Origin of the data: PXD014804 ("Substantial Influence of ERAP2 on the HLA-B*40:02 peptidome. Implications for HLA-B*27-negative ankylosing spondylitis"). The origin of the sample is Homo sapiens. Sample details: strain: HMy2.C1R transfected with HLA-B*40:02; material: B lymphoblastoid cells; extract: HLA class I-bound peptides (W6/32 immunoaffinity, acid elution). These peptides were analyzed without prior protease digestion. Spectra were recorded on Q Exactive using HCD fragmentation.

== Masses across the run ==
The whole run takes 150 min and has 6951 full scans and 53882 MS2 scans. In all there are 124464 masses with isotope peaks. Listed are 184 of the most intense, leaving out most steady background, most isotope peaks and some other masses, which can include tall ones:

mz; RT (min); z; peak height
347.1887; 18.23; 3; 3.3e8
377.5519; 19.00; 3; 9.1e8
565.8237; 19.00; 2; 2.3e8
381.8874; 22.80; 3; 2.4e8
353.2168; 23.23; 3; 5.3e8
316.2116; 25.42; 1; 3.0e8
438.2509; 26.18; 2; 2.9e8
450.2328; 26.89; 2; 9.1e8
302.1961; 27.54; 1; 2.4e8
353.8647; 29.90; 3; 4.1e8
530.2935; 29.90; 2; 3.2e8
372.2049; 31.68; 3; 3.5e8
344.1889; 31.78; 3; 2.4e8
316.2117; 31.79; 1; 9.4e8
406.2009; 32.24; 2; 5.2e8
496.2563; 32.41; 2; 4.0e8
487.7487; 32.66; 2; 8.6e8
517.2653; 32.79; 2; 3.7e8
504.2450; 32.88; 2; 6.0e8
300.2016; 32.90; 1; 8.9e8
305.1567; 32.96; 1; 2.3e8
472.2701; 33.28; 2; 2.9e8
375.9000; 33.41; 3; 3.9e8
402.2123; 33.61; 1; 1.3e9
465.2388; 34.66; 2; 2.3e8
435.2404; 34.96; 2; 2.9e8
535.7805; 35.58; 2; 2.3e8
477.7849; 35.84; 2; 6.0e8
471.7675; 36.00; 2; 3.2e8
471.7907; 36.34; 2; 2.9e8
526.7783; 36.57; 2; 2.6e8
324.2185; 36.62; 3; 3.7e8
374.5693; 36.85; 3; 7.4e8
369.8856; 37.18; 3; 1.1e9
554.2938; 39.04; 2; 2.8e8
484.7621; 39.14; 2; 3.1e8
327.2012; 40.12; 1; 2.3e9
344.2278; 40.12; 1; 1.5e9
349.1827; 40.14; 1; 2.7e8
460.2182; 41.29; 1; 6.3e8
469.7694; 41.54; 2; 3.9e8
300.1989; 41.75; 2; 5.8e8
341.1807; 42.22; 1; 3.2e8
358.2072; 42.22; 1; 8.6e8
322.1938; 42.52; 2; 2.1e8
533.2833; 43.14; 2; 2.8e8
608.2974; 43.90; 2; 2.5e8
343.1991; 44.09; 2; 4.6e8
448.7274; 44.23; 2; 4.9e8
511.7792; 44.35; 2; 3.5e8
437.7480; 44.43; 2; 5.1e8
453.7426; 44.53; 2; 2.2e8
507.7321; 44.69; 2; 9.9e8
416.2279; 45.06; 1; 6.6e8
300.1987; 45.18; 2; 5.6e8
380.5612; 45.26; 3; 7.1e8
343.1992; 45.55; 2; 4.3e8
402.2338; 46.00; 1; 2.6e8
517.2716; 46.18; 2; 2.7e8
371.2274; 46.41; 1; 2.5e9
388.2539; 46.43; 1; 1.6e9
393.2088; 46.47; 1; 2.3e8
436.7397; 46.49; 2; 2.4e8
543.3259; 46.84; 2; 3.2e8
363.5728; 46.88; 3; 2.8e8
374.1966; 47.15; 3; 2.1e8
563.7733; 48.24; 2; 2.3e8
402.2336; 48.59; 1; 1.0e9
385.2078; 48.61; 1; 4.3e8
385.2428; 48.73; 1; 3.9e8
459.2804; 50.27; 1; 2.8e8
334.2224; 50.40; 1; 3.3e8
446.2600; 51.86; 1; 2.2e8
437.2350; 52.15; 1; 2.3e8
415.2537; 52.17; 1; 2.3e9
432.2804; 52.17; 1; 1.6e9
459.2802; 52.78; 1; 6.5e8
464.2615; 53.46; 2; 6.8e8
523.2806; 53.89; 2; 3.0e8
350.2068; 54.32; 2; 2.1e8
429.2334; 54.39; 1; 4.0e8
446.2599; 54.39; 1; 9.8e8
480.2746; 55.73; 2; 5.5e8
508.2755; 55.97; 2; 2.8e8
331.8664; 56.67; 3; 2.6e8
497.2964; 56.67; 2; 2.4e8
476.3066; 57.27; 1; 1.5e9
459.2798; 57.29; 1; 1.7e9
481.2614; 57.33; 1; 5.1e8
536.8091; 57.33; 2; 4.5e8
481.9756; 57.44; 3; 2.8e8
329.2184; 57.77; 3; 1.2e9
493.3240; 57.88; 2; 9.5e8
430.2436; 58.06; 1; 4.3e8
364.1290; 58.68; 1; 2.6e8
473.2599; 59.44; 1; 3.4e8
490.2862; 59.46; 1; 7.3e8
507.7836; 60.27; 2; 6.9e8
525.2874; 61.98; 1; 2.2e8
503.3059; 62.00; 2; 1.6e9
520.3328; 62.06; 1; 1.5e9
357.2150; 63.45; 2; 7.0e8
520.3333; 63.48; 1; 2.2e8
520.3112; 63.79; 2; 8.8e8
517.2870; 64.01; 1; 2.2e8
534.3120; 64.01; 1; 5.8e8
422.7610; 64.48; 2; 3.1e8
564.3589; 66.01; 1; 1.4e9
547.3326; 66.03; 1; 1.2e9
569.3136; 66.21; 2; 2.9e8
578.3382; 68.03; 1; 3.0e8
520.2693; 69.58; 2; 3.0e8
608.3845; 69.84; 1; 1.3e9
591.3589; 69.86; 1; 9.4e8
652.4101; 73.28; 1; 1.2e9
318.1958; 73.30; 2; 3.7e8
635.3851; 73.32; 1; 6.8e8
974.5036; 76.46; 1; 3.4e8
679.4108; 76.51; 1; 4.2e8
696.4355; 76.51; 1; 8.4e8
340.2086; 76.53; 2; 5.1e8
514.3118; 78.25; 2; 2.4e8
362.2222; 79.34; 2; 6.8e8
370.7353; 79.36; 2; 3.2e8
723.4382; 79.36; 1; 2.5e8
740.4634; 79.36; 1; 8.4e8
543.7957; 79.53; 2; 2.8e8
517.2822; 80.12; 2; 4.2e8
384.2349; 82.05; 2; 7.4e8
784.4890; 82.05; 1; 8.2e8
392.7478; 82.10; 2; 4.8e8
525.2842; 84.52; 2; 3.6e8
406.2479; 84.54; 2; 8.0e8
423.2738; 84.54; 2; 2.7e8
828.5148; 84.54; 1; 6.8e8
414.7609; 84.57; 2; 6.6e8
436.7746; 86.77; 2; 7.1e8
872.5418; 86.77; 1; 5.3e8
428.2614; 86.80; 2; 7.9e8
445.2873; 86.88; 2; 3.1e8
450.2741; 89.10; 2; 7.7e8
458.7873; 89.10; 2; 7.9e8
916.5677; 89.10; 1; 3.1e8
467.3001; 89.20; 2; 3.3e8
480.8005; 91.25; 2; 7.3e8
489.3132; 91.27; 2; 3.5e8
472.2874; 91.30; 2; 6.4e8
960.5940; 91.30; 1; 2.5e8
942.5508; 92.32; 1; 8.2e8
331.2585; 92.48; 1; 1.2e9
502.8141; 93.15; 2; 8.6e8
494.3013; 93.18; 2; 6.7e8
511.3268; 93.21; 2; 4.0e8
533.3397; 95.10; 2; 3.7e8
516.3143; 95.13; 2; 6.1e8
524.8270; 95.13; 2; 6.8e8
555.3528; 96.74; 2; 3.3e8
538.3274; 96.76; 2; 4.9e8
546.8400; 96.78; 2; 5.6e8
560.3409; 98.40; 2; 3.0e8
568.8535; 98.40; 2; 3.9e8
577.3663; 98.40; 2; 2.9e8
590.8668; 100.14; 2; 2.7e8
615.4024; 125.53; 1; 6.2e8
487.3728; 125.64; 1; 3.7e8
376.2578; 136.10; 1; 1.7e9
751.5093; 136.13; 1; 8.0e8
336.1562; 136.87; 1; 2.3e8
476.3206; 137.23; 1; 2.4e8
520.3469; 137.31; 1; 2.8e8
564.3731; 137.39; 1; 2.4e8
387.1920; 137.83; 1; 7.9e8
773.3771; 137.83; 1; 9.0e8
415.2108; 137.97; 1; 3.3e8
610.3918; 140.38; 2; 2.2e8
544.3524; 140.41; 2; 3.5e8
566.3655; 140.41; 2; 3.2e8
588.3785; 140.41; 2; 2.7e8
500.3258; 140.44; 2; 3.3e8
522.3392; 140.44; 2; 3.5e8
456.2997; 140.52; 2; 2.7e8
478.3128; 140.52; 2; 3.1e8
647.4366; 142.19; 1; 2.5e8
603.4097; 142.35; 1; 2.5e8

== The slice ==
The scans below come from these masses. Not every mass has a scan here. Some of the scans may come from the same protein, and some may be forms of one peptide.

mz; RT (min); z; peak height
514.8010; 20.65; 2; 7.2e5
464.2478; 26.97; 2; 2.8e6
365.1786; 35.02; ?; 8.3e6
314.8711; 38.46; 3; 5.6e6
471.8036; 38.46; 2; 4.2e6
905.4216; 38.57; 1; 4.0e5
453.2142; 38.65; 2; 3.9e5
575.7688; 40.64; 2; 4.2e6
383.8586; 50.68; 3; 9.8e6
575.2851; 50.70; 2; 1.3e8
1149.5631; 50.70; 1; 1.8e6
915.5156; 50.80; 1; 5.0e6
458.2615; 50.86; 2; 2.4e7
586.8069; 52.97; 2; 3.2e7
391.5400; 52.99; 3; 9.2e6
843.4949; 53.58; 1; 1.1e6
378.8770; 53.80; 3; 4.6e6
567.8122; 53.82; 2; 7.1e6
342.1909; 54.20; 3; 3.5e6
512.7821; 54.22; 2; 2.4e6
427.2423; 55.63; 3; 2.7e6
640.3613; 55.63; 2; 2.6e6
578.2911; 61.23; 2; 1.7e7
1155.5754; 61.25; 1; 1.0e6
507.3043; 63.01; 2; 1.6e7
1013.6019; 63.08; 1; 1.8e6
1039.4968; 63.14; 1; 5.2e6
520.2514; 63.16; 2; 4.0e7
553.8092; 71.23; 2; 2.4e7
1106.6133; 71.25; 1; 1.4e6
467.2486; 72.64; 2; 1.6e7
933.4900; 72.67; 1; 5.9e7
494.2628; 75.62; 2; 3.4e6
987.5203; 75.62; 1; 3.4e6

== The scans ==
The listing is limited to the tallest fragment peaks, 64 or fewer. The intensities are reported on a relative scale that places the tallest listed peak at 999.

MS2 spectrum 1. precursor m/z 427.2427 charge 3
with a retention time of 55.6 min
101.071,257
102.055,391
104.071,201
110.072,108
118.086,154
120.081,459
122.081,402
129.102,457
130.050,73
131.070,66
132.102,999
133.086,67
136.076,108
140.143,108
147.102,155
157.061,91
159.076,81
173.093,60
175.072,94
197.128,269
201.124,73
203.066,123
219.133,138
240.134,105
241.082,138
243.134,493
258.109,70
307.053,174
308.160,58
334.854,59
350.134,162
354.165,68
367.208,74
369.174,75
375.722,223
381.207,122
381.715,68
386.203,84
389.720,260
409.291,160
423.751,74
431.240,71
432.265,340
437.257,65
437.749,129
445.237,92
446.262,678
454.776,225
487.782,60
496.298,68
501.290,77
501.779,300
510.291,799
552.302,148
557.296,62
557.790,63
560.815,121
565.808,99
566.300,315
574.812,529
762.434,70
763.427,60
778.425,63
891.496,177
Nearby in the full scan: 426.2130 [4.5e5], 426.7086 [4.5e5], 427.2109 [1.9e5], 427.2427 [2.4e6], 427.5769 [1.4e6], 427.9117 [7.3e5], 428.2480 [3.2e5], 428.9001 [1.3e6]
Peak labels: Imm-Q 101.071, Imm-E 102.055, Imm-H 110.072, y1 132.102, b2-18 240.134, y2-18 243.134, internal QE 258.109, a3 367.208, b6-17^2+ 381.207, b6^2+ 389.720, b7-18^2+ 437.257, b7-17^2+ 437.749, b7^2+ 446.262, b8-18^2+ 501.290, b8-17^2+ 501.779, b8^2+ 510.291, b9-18^2+ 565.808, b9-17^2+ 566.300, b9^2+ 574.812, b6 778.425
Ranking:
1) KEHRNLLQEL (confidence 0.90)
Protein: Structural maintenance of chromosomes protein 4 (SMC4, Q9NTJ3)

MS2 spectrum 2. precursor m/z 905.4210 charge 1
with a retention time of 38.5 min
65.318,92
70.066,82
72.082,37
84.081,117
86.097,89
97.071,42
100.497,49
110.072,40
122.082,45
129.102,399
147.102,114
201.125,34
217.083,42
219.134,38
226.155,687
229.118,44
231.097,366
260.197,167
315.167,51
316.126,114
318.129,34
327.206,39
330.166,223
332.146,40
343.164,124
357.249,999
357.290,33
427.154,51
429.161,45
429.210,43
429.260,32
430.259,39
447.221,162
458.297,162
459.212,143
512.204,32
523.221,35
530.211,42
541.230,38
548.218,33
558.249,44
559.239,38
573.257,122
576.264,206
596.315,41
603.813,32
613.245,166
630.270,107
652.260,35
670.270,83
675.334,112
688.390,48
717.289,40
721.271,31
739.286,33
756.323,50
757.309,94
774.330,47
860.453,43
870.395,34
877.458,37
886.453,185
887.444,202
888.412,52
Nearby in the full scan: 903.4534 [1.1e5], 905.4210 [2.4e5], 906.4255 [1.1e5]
Peak labels: Imm-V 72.082, Imm-L/I 86.097, y2-18 201.125, y2 219.134, b2 231.097, y4-18 315.167, internal NGGS 316.126, b3 330.166, internal VEN 343.164, y5-18 429.210, y5 447.221, b4 459.212, y6-18 558.249, y6-17 559.239, b5 573.257, y6 576.264, b6-17 613.245, b6 630.270, b7-17 670.270, y7 675.334, b8-18 756.323, b8-17 757.309, b8 774.330, precursor-17 888.412
Ranking:
1) TEVENGGSL (confidence 0.99)
Protein: Pyruvate kinase PKM (PKM, P14618)
Likely co-fragmented peptide: SETETPKL, 1+, precursor 904.46. Ions: b2 217.083, y2 260.197, b3 318.129, y3 357.249, y4 458.297, b5 548.218, y6 688.390

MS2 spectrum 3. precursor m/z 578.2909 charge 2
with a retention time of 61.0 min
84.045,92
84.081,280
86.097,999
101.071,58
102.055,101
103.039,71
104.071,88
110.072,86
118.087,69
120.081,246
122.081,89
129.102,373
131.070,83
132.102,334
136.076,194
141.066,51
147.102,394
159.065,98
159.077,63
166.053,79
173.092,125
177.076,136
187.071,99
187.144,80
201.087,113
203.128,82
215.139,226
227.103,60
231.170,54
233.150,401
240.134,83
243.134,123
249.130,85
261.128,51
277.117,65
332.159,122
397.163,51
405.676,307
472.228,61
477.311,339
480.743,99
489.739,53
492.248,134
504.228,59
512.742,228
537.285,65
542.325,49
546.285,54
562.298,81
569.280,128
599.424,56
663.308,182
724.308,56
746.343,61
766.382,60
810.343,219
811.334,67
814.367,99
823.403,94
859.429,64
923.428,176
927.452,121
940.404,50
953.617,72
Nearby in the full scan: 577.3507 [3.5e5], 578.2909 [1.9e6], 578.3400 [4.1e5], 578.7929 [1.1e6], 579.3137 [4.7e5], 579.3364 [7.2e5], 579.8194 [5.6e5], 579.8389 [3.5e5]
Peak labels: Imm-E-18 84.045, Imm-K-17 84.081, Imm-L/I 86.097, Imm-Q 101.071, Imm-E 102.055, y1 132.102, Imm-Y 136.076, y2-18 215.139, y2 233.150, b2-18 240.134, internal M(+15.99)L 261.128, b5^2+ 332.159, b6-17^2+ 397.163, b6^2+ 405.676, b8-17^2+ 504.228, b8^2+ 512.742, precursor-18^2+ 569.280, b5 663.308, b6-64 746.343, y6-18 766.382, b6 810.343, b7-64 859.429, b7 923.428
Ranking:
1) KENYQM(+15.99)LTL (confidence 0.99)
Protein: Structural maintenance of chromosomes protein 4 (SMC4, Q9NTJ3)

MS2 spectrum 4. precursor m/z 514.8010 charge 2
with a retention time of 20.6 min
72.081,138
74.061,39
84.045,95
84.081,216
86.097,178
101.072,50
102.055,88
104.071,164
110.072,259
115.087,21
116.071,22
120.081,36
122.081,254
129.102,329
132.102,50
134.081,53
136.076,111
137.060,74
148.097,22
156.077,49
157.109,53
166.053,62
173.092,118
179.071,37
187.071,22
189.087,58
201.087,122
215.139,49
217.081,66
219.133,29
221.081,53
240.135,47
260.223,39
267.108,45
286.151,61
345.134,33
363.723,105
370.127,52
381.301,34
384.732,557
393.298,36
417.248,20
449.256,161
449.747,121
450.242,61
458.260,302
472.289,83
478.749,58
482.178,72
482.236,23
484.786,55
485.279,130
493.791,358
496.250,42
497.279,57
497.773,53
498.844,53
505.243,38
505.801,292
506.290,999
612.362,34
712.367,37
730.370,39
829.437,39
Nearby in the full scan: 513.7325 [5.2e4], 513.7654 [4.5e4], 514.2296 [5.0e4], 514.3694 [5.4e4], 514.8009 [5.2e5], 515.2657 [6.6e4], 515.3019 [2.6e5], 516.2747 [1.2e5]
Peak labels: Imm-V 72.081, Imm-E-18 84.045, Imm-L/I 86.097, Imm-E 102.055, y1 132.102, b2 286.151, y6-17^2+ 363.723, b6^2+ 384.732, y3 417.248, b7^2+ 449.256, precursor-18^2+ 505.801, precursor-17^2+ 506.290, b5 612.362
Ranking:
1) REAVRREL (confidence 0.80)
2) none of these (confidence 0.20)
Protein: Vacuolar protein sorting-associated protein 33A (VPS33A, Q96AX1), if the peptide is right

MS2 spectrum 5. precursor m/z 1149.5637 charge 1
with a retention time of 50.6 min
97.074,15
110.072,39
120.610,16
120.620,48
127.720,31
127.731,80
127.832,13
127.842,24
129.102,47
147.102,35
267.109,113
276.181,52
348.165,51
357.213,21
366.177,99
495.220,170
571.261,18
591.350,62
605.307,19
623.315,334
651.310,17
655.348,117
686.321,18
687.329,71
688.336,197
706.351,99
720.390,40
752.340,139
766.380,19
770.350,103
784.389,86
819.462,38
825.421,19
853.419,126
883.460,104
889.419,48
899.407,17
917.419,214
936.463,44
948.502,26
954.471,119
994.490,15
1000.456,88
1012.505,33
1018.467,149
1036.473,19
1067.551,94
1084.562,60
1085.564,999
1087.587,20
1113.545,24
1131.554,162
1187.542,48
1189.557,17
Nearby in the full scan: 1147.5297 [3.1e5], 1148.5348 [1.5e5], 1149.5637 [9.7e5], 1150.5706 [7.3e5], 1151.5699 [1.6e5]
Peak labels: Imm-H 110.072, b2 267.109, internal VEK 357.213, b3 366.177, b4 495.220, y5-64 591.350, b5-18 605.307, b5 623.315, y5 655.348, b6-64 706.351, y6-64 720.390, b6-18 752.340, y6-18 766.380, b6 770.350, y6 784.389, y7-64 819.462, b7-64 853.419, y7 883.460, a7 889.419, b7-18 899.407, b7 917.419, y8-64 948.502, b8-64 954.471, y8-18 994.490, b8-18 1000.456, y8 1012.505, b8 1018.467, precursor-64 1085.564, precursor-18 1131.554
Ranking:
1) HEVEKM(+15.99)FTL (confidence 0.99)
Protein: Vacuolar protein sorting-associated protein 33A (VPS33A, Q96AX1)

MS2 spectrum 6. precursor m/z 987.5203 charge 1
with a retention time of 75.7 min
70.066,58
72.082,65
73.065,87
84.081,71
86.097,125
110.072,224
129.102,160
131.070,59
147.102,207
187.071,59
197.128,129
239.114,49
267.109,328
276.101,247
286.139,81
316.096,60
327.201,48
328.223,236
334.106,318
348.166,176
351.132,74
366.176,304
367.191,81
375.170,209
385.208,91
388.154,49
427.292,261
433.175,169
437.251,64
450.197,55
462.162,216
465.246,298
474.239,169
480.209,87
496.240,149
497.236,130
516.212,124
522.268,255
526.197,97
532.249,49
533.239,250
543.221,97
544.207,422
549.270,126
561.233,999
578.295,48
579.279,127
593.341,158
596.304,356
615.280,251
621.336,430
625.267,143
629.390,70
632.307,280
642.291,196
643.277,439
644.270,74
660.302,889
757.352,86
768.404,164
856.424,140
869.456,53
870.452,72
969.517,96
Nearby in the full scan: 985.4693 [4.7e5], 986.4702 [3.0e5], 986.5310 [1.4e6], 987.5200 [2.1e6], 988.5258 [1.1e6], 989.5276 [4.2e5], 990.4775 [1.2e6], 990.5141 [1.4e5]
Peak labels: Imm-P 70.066, Imm-V 72.082, Imm-L/I 86.097, b2 187.071, internal VP 197.128, internal M(+15.99)Q 276.101, internal QVV 327.201, y3 328.223, b3 334.106, internal M(+15.99)QV 375.170, y4 427.292, b4 462.162, internal M(+15.99)QVV 474.239, b5-64 497.236, a5 533.239, b5-18 543.221, b5-17 544.207, b5 561.233, b6-64 596.304, a6 632.307, b6-18 642.291, b6-17 643.277, b6 660.302, b7 757.352, b8 856.424
Ranking:
1) GEM(+15.99)QVVPVL (confidence 0.99)
Protein: Exosome RNA helicase MTR4 (MTREX, P42285)

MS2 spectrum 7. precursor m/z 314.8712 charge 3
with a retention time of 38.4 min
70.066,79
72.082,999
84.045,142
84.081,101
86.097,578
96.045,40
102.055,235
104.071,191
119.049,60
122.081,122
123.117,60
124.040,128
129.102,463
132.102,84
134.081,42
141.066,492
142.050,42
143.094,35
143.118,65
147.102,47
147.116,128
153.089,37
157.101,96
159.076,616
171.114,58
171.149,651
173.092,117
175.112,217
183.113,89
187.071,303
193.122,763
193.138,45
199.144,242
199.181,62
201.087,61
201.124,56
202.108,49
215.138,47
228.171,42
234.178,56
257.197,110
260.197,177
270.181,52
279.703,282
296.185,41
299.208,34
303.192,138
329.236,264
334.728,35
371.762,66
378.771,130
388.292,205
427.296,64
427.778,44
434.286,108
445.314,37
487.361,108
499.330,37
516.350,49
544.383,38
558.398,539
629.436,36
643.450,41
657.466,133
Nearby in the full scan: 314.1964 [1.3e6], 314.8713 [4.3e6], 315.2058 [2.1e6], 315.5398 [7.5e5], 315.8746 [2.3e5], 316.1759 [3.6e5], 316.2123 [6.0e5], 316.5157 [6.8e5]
Peak labels: Imm-V 72.082, Imm-E-18 84.045, Imm-K-17 84.081, Imm-L/I 86.097, Imm-E 102.055, y1 132.102, internal VA-28 143.118, a2 159.076, internal VA 171.114, internal VV-28 171.149, b2 187.071, internal VV 199.144, internal VK 228.171, internal KK 257.197, y2 260.197, internal VVA 270.181, y5^2+ 279.703, internal AVK 299.208, y6^2+ 329.236, y7^2+ 378.771, y3 388.292, y8-18^2+ 434.286, y4 487.361, y5 558.398, y6 657.466
Ranking:
1) GEVVAVKKL (confidence 0.98)
Protein: Tyrosine-protein kinase JAK2 (JAK2, O60674)

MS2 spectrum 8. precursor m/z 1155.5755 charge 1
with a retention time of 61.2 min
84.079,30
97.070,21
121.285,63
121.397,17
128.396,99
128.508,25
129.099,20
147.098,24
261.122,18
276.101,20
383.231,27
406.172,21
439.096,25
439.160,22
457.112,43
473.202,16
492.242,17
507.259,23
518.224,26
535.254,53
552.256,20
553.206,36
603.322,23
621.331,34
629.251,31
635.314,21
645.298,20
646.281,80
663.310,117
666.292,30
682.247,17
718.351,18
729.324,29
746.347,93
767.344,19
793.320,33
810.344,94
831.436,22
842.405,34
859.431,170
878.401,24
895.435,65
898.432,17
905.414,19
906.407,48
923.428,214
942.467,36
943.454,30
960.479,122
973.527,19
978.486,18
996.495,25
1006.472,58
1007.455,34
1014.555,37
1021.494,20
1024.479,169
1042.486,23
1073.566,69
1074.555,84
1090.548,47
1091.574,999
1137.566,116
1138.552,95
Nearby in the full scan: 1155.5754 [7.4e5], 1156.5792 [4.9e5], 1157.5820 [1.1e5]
Same neutral mass as scan 3, at another charge and at about the same time. The peaks in common include scan 3's b5, b6 and b7.
Peak labels: internal NYQ 406.172, a4 507.259, b4-17 518.224, b4 535.254, internal NYQM(+15.99) 553.206, y5-18 603.322, y5 621.331, a5 635.314, b5-18 645.298, b5-17 646.281, b5 663.310, b6-64 746.347, b6-17 793.320, b6 810.344, b7-64 859.431, a7 895.435, y7 898.432, b7-18 905.414, b7-17 906.407, b7 923.428, b8-64 960.479, b8-18 1006.472, b8-17 1007.455, b8 1024.479, precursor-64 1091.574, precursor-18 1137.566, precursor-17 1138.552
Ranking:
1) KENYQM(+15.99)LTL (confidence 0.99)
Protein: Structural maintenance of chromosomes protein 4 (SMC4, Q9NTJ3)

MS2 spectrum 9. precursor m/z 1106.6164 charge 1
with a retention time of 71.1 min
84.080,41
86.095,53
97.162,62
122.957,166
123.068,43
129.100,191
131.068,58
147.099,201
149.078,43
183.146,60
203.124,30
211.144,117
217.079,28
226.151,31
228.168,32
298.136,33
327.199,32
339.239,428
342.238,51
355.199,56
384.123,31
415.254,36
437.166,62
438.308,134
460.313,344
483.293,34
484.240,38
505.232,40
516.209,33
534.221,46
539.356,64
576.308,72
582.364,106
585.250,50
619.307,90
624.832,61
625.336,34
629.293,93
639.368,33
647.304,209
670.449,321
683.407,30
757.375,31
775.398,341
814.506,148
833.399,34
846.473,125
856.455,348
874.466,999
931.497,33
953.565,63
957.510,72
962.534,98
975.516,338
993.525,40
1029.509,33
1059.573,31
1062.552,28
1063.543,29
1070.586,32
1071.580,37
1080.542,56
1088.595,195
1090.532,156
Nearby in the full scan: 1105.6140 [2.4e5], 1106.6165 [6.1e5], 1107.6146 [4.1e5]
Peak labels: Imm-K-17 84.080, Imm-L/I 86.095, internal PI 211.144, internal PIK 339.239, internal GSPI 355.199, b4 437.166, internal PIKV 438.308, y4 460.313, b5-18 516.209, b5 534.221, internal PIKVT 539.356, a6 619.307, b6-18 629.293, b6 647.304, y6 670.449, b7 775.398, y8 814.506, a8 846.473, b8-18 856.455, b8 874.466, b9-18 957.510, b9 975.516, precursor-18 1088.595
Ranking:
1) YEGSPIKVTL (confidence 0.90)
Protein: Nucleophosmin (NPM1, P06748)

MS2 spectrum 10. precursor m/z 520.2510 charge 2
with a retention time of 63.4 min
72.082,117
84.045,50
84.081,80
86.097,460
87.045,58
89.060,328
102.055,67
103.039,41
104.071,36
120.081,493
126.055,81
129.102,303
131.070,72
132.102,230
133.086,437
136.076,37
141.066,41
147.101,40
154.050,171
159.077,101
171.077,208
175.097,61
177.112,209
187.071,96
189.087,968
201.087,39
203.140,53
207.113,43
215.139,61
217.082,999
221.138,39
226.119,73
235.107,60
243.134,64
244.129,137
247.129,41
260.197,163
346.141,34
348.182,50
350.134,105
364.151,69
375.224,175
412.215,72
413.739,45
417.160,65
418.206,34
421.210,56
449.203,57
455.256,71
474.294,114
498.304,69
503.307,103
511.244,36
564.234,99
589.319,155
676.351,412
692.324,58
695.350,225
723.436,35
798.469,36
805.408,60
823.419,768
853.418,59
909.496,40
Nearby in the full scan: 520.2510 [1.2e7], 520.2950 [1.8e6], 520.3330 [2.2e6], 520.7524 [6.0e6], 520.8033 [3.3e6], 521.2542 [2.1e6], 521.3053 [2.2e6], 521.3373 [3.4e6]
Peak labels: Imm-V 72.082, Imm-E-18 84.045, Imm-K-17 84.081, Imm-L/I 86.097, Imm-E 102.055, Imm-F 120.081, y1 132.102, a2 189.087, internal FS-28 207.113, b2 217.082, internal FS 235.107, internal DK 244.129, y2 260.197, b3-18 346.141, internal FSD 350.134, b3 364.151, y3 375.224, y7^2+ 412.215, internal SDVD 417.160, internal FSDV 449.203, y4 474.294, precursor-18^2+ 511.244, y5 589.319, y6 676.351, y7-18 805.408, y7 823.419
Ranking:
1) SEFSDVDKL (confidence 0.99)
Protein: Centriole and centriolar satellite protein OFD1 (OFD1, O75665)

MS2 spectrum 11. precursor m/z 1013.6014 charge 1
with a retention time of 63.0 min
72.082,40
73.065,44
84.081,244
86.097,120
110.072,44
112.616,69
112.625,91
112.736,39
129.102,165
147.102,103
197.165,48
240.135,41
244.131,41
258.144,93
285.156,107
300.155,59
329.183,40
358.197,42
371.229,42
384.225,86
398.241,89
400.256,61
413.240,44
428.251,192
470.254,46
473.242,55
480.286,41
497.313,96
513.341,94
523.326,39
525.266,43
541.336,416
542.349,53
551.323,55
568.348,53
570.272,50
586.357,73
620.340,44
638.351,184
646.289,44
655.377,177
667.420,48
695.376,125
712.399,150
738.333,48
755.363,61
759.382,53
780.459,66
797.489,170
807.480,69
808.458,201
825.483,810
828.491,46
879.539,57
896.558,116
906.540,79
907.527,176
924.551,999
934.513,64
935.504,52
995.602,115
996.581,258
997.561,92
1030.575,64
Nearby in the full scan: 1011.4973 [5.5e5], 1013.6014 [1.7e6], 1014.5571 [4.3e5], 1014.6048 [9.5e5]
Peak labels: Imm-V 72.082, Imm-K-17 84.081, Imm-L/I 86.097, b2 258.144, internal LNG 285.156, internal EAV 300.155, b3 329.183, internal VLNG 384.225, internal AVLN 398.241, a4 400.256, internal EAVL 413.240, b4 428.251, a5 513.341, b5-18 523.326, b5 541.336, y6 586.357, b6-17 638.351, b6 655.377, b7-17 695.376, b7 712.399, a8 797.489, b8-18 807.480, b8-17 808.458, b8 825.483, a9 896.558, b9-18 906.540, b9-17 907.527, b9 924.551, precursor-17 996.581
Ranking:
1) KEAVLNGLVA (confidence 0.99)
Protein: ATP synthase F(0) complex subunit g, mitochondrial (ATP5MG, O75964)

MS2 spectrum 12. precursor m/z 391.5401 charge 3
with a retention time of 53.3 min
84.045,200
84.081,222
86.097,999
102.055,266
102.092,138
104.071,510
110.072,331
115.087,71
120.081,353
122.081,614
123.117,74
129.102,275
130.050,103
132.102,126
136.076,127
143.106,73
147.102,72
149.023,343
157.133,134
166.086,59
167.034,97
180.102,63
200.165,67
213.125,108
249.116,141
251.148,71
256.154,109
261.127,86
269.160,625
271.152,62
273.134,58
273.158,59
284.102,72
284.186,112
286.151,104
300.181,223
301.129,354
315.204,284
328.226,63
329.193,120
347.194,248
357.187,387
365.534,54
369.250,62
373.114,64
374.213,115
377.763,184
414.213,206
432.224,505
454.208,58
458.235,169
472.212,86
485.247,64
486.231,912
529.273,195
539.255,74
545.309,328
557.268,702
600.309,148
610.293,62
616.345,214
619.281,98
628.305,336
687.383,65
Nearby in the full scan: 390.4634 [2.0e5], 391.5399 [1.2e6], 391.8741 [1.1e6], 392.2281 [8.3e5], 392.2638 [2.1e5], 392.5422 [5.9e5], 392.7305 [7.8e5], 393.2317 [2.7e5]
Peak labels: Imm-E-18 84.045, Imm-L/I 86.097, Imm-E 102.055, Imm-H 110.072, y1 132.102, Imm-Y 136.076, y2-18 251.148, y2 269.160, internal YH-28 273.134, y4^2+ 273.158, b2 286.151, internal YH 301.129, a3 329.193, b3 357.187, y3-18 414.213, y3 432.224, a4 458.235, internal AIYH 485.247, b4 486.231, a5 529.273, b5-18 539.255, y4 545.309, b5 557.268, a6 600.309, b6-18 610.293, y5 616.345, b6 628.305, y6 687.383
Ranking:
1) REAEAAIYHL (confidence 0.99)
Protein: Pyruvate kinase PKM (PKM, P14618)

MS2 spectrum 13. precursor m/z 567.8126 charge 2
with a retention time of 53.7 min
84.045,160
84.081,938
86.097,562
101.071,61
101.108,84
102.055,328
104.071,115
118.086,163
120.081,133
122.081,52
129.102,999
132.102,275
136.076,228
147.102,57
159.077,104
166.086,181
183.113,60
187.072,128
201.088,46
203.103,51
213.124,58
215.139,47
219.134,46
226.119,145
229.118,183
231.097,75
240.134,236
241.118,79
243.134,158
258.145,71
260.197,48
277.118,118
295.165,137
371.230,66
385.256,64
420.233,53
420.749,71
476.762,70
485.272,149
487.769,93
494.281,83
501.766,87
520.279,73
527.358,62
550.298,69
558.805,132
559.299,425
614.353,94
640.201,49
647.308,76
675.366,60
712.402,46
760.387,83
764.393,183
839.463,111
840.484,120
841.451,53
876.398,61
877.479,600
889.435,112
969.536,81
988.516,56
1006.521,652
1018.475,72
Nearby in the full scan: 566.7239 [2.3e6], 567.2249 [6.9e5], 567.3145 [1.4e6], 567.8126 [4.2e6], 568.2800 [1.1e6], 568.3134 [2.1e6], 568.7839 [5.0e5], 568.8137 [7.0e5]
Peak labels: Imm-E-18 84.045, Imm-K-17 84.081, Imm-L/I 86.097, a1 101.108, Imm-E 102.055, Imm-F 120.081, y1 166.086, b4-17^2+ 213.124, internal EL-28 215.139, b2-18 240.134, b2-17 241.118, internal EL 243.134, b2 258.145, y2-18 277.118, b3 371.230, b7^2+ 420.749, b8-17^2+ 476.762, b8^2+ 485.272, precursor-18^2+ 558.805, precursor-17^2+ 559.299, y6 764.393, y7 877.479, b8 969.536, y8-18 988.516, y8 1006.521
Ranking:
1) KELARIEEF (confidence 0.99)
Protein: Centrosomal P4.1-associated protein (CPAP, Q9HC77)

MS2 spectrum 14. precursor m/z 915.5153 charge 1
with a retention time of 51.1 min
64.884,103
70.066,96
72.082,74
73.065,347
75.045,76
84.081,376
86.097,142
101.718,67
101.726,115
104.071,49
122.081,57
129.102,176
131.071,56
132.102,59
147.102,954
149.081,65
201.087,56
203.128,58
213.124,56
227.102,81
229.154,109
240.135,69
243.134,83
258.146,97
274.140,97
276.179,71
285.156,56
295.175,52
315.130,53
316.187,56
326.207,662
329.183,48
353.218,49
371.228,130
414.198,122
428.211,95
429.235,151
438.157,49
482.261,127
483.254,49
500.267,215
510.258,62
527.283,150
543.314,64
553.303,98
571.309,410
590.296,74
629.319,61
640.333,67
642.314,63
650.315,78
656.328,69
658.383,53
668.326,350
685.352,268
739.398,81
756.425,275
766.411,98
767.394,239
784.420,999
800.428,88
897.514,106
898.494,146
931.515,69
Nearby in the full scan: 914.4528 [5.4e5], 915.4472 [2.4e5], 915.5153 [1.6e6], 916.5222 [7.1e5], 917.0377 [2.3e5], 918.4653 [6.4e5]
Peak labels: Imm-V 72.082, Imm-K-17 84.081, Imm-L/I 86.097, y1 132.102, internal EA 201.087, internal EL 243.134, b2 258.146, internal ANV 285.156, internal EAN 315.130, b3 371.228, internal EANV 414.198, internal LEAN 428.211, b4-18 482.261, b4 500.267, y5-18 527.283, a5 543.314, b5-18 553.303, b5 571.309, y6 658.383, b6-17 668.326, b6 685.352, a7 756.425, b7-18 766.411, b7-17 767.394, b7 784.420, precursor-18 897.514, precursor-17 898.494
Ranking:
1) KELEANVL (confidence 0.99)
Protein: Structural maintenance of chromosomes protein 4 (SMC4, Q9NTJ3)

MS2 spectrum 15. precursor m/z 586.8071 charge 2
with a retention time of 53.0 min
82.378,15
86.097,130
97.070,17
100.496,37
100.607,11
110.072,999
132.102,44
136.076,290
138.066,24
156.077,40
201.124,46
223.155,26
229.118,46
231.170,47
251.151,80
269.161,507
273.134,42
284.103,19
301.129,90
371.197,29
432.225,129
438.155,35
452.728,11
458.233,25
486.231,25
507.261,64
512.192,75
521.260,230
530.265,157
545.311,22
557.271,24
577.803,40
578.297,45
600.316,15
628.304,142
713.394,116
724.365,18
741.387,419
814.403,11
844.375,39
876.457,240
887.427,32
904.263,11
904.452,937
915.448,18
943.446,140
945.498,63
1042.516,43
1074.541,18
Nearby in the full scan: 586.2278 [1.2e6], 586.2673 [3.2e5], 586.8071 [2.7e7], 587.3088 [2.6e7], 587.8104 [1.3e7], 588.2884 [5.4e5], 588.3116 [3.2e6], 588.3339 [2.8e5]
Same neutral mass as scan 12, at another charge and at about the same time. The peaks in common include that scan's b4, b5, b6, y1, y2, y3 and y4.
Peak labels: Imm-L/I 86.097, Imm-H 110.072, y1 132.102, Imm-Y 136.076, y2-18 251.151, y2 269.161, internal YH-28 273.134, internal YH 301.129, b7^2+ 371.197, y3 432.225, b8^2+ 452.728, a4 458.233, b4 486.231, b9^2+ 521.260, y4 545.311, b5 557.271, precursor-18^2+ 577.803, precursor-17^2+ 578.297, b6 628.304, a7 713.394, b7-17 724.365, b7 741.387, a8 876.457, b8-17 887.427, b8 904.452
Ranking:
1) REAEAAIYHL (confidence 0.99)
Protein: Pyruvate kinase PKM (PKM, P14618)
Likely co-fragmented peptide: VEDDARGTVVL, 2+, precursor 587.31. Ions: b2 229.118, y2 231.170, b8 844.375, b9 943.446, y9 945.498, b10 1042.516, y10 1074.541

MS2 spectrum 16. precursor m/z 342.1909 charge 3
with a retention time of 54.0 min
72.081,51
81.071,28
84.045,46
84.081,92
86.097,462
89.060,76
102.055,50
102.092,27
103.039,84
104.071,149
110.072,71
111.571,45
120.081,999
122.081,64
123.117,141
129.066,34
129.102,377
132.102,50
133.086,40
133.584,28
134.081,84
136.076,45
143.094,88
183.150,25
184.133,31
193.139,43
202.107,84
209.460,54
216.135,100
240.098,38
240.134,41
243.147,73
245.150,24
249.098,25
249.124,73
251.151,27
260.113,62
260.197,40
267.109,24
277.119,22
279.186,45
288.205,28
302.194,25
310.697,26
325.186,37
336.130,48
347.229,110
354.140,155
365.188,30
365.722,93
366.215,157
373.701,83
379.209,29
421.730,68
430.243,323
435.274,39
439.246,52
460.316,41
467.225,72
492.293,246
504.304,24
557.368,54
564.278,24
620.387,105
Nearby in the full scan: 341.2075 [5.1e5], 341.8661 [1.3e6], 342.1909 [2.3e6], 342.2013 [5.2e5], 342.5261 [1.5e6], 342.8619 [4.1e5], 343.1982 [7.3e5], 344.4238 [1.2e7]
Peak labels: Imm-E-18 84.045, Imm-K-17 84.081, Imm-L/I 86.097, Imm-E 102.055, Imm-F 120.081, y1 132.102, a2 249.124, b2 277.119, y2 288.205, y5^2+ 310.697, y6-17^2+ 366.215, y7-18^2+ 430.243, y3 435.274, y7^2+ 439.246, y4 492.293, y5 620.387
Ranking:
1) FEQKGFRL (confidence 0.99)
Protein: Putative nucleoside diphosphate kinase (NME2P1, O60361) (or a close relative)

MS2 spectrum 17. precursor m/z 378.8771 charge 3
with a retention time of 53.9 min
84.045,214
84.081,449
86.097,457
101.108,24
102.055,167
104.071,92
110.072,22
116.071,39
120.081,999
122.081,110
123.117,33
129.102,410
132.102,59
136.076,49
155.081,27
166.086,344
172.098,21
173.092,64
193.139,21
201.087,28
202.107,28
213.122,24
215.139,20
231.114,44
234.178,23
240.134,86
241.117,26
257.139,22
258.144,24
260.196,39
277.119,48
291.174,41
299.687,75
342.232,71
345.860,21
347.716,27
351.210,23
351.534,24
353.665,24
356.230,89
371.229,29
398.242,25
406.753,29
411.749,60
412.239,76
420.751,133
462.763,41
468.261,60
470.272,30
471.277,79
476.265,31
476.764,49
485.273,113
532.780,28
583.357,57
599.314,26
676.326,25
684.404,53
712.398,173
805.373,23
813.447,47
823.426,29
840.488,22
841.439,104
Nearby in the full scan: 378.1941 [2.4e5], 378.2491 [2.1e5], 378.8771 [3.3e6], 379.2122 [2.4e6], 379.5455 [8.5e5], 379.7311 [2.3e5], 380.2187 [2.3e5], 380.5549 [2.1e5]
The same neutral mass as scan 13, in a different charge state and at about the same time. Shared peaks include scan 13's b2, b3, b7^2+, b8^2+ and y1.
Peak labels: Imm-E-18 84.045, Imm-K-17 84.081, Imm-L/I 86.097, a1 101.108, Imm-E 102.055, Imm-F 120.081, y1 166.086, b4-17^2+ 213.122, b2-18 240.134, b2-17 241.117, b2 258.144, y2-18 277.119, b5-17^2+ 291.174, b5^2+ 299.687, b6-17^2+ 347.716, b6^2+ 356.230, b3 371.229, b7-18^2+ 411.749, b7-17^2+ 412.239, b7^2+ 420.751, internal ELAR 470.272, b8-18^2+ 476.265, b8-17^2+ 476.764, b8^2+ 485.273, y5-17 676.326, b7 840.488
Ranking:
1) KELARIEEF (confidence 0.99)
Protein: Centrosomal P4.1-associated protein (CPAP, Q9HC77)

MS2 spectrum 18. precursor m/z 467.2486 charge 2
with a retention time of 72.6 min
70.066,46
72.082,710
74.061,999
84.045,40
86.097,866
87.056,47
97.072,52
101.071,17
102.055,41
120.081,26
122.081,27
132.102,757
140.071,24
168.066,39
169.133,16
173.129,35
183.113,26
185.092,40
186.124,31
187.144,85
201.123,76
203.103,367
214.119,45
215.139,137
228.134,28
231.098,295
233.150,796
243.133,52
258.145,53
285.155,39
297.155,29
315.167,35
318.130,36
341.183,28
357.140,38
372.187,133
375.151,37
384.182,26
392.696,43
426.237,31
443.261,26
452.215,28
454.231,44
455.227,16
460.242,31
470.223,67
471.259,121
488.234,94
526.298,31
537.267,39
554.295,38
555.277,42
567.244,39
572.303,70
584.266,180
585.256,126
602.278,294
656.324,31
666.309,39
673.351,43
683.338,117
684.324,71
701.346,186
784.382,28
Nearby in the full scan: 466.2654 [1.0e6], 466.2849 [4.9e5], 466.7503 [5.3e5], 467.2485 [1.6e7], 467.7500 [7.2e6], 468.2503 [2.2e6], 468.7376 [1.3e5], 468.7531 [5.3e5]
Peak labels: Imm-V 72.082, a1 74.061, Imm-E-18 84.045, Imm-L/I 86.097, Imm-N 87.056, Imm-E 102.055, y1 132.102, internal VT-28 173.129, internal VT-18 183.113, internal NV-28 186.124, internal VT 201.123, a2 203.103, internal NV 214.119, y2-18 215.139, internal LN 228.134, b2 231.098, y2 233.150, internal SGL 258.145, internal GLN 285.155, internal NVT-18 297.155, internal NVT 315.167, b3 318.130, b4-18 357.140, internal SGLN 372.187, b4 375.151, a5 460.242, b5-18 470.223, b5 488.234, b6-18 584.266, b6-17 585.256, b6 602.278, a7 673.351, b7-18 683.338, b7-17 684.324, b7 701.346, b8-18 784.382
Ranking:
1) TESGLNVTL (confidence 0.99)
Protein: Poly(rC)-binding protein 1 (PCBP1, Q15365)

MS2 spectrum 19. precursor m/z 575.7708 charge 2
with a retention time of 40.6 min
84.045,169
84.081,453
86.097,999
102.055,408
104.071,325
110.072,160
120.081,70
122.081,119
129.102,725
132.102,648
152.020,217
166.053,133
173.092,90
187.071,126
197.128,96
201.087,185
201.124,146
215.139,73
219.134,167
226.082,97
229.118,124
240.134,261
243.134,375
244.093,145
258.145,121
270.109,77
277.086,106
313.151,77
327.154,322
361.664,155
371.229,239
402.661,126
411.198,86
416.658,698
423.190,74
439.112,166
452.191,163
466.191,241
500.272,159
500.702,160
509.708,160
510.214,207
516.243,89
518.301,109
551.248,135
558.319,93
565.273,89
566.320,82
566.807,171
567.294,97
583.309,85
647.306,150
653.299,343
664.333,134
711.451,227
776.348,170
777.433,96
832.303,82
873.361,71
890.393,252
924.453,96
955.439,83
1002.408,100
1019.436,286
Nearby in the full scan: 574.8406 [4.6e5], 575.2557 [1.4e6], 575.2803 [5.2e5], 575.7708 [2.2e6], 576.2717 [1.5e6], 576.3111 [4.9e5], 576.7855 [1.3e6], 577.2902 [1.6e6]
Peak labels: Imm-E-18 84.045, Imm-K-17 84.081, Imm-L/I 86.097, Imm-E 102.055, y1 132.102, b2-18 240.134, y2-18 243.134, b2 258.145, b3 371.229, b4 500.272, b5-64 583.309, b5 647.306, b6 776.348, b7-17 873.361, b7 890.393, b8-64 955.439, b8-17 1002.408, b8 1019.436
Ranking:
1) KELEM(+15.99)ENEL (confidence 0.99)
Protein: Centriole and centriolar satellite protein OFD1 (OFD1, O75665)

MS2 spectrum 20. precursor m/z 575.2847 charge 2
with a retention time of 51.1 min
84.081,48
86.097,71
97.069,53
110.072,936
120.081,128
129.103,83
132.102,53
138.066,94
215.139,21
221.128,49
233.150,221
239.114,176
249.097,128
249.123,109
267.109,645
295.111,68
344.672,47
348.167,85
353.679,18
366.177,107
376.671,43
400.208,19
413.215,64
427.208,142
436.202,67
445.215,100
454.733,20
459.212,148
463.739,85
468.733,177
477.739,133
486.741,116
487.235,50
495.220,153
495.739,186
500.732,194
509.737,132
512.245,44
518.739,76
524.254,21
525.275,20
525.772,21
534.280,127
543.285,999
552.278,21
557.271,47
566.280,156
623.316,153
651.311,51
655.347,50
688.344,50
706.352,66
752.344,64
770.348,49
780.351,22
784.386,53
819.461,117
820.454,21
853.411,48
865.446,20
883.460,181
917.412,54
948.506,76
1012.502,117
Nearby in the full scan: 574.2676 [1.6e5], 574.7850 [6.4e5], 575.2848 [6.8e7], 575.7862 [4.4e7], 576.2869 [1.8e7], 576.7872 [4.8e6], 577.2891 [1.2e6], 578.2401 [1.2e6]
The same neutral mass as scan 5, in a different charge state. Recurring here: scan 5's b4, b5, b6, b7, y5, y6, y7 and y8.
Peak labels: Imm-K-17 84.081, Imm-L/I 86.097, Imm-H 110.072, Imm-F 120.081, y1 132.102, y2-18 215.139, internal FT-28 221.128, y2 233.150, a2 239.114, b2-18 249.097, internal FT 249.123, b2 267.109, internal M(+15.99)F 295.111, b3-18 348.167, b3 366.177, b6-18^2+ 376.671, b7^2+ 459.212, b4 495.220, b8-18^2+ 500.732, b8^2+ 509.737, internal KM(+15.99)FT 524.254, precursor-64^2+ 543.285, precursor-18^2+ 566.280, b5 623.316, y5 655.347, b6-64 706.352, b6-18 752.344, b6 770.348, y6 784.386, y7-64 819.461, y7-18 865.446, y7 883.460, b7 917.412, y8-64 948.506, y8 1012.502
Ranking:
1) HEVEKM(+15.99)FTL (confidence 0.99)
Protein: Vacuolar protein sorting-associated protein 33A (VPS33A, Q96AX1)

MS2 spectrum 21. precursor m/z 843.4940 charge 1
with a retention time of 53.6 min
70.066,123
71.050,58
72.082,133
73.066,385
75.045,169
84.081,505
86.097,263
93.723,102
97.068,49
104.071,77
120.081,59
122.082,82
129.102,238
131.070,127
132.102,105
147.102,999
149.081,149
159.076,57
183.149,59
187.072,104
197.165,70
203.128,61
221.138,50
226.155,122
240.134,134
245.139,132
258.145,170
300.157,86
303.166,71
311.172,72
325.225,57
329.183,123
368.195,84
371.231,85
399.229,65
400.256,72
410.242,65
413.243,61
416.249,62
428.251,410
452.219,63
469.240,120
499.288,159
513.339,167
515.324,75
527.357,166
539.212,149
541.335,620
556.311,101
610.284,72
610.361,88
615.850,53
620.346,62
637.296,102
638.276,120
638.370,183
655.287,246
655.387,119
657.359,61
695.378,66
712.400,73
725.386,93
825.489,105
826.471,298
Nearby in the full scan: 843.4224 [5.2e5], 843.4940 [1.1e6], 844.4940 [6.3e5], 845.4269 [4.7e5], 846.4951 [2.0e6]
Compared with scan 11, this peptide measures about 170.11 Da lighter. The peaks in common include that scan's b2, b3, b4, b5 and b7. Shifted by that mass: that scan's y6 to 416.249 (y4 here).
Peak labels: Imm-V 72.082, Imm-K-17 84.081, Imm-L/I 86.097, y1 132.102, b2 258.145, internal EAV 300.157, y3 303.166, b3 329.183, y4-17 399.229, a4 400.256, b4-18 410.242, internal EAVL 413.243, y4 416.249, b4 428.251, a5 513.339, y5 515.324, b5 541.335, b7-17 695.378, b7 712.400, precursor-18 825.489, precursor-17 826.471
Ranking:
1) KEAVLNGL (confidence 0.99)
Protein: ATP synthase F(0) complex subunit g, mitochondrial (ATP5MG, O75964)

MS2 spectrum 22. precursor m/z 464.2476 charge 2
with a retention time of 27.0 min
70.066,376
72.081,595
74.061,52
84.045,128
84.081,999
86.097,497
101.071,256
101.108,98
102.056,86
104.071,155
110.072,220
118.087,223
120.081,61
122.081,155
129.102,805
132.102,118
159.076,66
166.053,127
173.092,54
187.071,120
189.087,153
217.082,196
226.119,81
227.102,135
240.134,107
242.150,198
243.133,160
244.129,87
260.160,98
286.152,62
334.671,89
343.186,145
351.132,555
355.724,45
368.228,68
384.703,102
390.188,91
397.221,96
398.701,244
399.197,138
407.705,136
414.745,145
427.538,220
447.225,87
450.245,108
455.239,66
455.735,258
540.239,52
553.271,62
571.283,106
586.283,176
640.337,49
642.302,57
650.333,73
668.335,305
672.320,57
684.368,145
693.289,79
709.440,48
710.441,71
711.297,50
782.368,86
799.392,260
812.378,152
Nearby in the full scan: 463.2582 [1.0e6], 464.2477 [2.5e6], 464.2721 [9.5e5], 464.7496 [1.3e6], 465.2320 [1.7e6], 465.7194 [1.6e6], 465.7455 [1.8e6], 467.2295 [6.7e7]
Peak labels: Imm-Q-17 84.045, Imm-K-17 84.081, Imm-L/I 86.097, Imm-Q 101.071, a1 101.108, Imm-H 110.072, y1 132.102, b2-18 226.119, b2-17 227.102, y2-18 242.150, y2-17 243.133, b2 244.129, y2 260.160, b6^2+ 334.671, b7-17^2+ 390.188, y3 397.221, b7^2+ 398.701, precursor-18^2+ 455.239, precursor-17^2+ 455.735, y5-18 553.271, y5 571.283, a6 640.337, b6 668.335, y6 684.368, y7-17 782.368, y7 799.392
Ranking:
1) KDLSSHQL (confidence 0.99)
Protein: Leukotriene A-4 hydrolase (LTA4H, P09960)

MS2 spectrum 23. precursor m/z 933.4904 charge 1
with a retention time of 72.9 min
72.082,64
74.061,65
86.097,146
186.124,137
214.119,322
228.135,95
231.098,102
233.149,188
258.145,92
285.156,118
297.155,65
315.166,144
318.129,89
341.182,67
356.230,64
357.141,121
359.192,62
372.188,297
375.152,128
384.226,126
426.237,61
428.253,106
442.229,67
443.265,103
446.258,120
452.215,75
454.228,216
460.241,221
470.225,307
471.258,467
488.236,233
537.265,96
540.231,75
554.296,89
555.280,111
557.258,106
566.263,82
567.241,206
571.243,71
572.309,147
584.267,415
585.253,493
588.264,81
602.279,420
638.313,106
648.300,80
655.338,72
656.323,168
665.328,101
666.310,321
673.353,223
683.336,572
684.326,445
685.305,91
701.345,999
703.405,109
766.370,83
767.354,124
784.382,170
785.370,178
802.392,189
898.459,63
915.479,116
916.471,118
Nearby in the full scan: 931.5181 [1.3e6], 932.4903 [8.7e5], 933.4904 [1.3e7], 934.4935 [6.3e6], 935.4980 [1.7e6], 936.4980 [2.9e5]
The same neutral mass as scan 18, at another charge and at about the same time. Shared peaks include scan 18's b2, b3, b4, b5, b6, b7 and y2.
Peak labels: Imm-V 72.082, a1 74.061, Imm-L/I 86.097, internal NV-28 186.124, internal NV 214.119, internal LN 228.135, b2 231.098, y2 233.149, internal SGL 258.145, internal GLN 285.156, internal NVT-18 297.155, internal NVT 315.166, b3 318.129, b4-18 357.141, internal SGLN 372.188, b4 375.152, internal GLNV 384.226, y4-18 428.253, y4 446.258, a5 460.241, b5-18 470.225, b5 488.236, b6-18 584.267, b6-17 585.253, b6 602.279, a7 673.353, b7-18 683.336, b7-17 684.326, b7 701.345, y7 703.405, b8-18 784.382, b8-17 785.370, b8 802.392, precursor-18 915.479, precursor-17 916.471
Ranking:
1) TESGLNVTL (confidence 0.99)
Protein: Poly(rC)-binding protein 1 (PCBP1, Q15365)

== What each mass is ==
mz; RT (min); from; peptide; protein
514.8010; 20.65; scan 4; REAVRREL (uncertain); VPS33A, if the peptide is right
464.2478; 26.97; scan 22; KDLSSHQL; LTA4H
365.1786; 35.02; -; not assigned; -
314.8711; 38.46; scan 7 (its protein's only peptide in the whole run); GEVVAVKKL; JAK2 (rests on one peptide)
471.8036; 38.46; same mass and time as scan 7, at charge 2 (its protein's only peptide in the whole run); GEVVAVKKL; JAK2 (rests on one peptide)
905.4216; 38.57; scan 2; TEVENGGSL; PKM
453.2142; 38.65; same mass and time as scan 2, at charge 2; TEVENGGSL; PKM
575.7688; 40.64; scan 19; KELEM(+15.99)ENEL; OFD1
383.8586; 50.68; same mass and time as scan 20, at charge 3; HEVEKM(+15.99)FTL; VPS33A
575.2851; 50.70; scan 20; HEVEKM(+15.99)FTL; VPS33A
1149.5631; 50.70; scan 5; HEVEKM(+15.99)FTL; VPS33A
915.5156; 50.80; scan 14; KELEANVL; SMC4
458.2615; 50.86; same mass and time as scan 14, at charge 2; KELEANVL; SMC4
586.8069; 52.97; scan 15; REAEAAIYHL; PKM
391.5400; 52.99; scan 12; REAEAAIYHL; PKM
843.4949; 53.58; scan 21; KEAVLNGL; ATP5MG
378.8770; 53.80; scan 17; KELARIEEF; CPAP
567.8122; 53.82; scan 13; KELARIEEF; CPAP
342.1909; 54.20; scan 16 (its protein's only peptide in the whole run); FEQKGFRL; NME2P1 (or a close relative) (rests on one peptide)
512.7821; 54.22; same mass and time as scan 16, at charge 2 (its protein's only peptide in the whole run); FEQKGFRL; NME2P1 (or a close relative) (rests on one peptide)
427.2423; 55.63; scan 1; KEHRNLLQEL; SMC4
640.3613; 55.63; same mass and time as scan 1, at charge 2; KEHRNLLQEL; SMC4
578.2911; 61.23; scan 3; KENYQM(+15.99)LTL; SMC4
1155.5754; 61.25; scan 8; KENYQM(+15.99)LTL; SMC4
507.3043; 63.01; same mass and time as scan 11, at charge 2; KEAVLNGLVA; ATP5MG
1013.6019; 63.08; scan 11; KEAVLNGLVA; ATP5MG
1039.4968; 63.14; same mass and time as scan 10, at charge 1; SEFSDVDKL; OFD1
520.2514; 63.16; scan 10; SEFSDVDKL; OFD1
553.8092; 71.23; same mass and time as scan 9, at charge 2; YEGSPIKVTL; NPM1
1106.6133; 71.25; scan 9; YEGSPIKVTL; NPM1
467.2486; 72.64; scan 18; TESGLNVTL; PCBP1
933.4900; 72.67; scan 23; TESGLNVTL; PCBP1
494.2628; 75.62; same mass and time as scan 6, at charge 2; GEM(+15.99)QVVPVL; MTREX
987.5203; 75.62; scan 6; GEM(+15.99)QVVPVL; MTREX

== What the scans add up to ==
- Scans 1, 3, 8 and 14: 3 peptides of Structural maintenance of chromosomes protein 4 (SMC4, Q9NTJ3). These scans cover residues 840-847, 988-997 and 1147-1155 of its 1288 residues.
- Scans 2, 12 and 15: 2 peptides of Pyruvate kinase PKM (PKM, P14618). These scans cover residues 195-203 and 383-392 of its 531 residues.
- Scans 10 and 19: 2 peptides of Centriole and centriolar satellite protein OFD1 (OFD1, O75665). These scans cover residues 808-816 and 932-940 of its 1012 residues.
- Scans 11 and 21: 2 peptides of ATP synthase F(0) complex subunit g, mitochondrial (ATP5MG, O75964). These scans cover residues 71-80 of its 103 residues.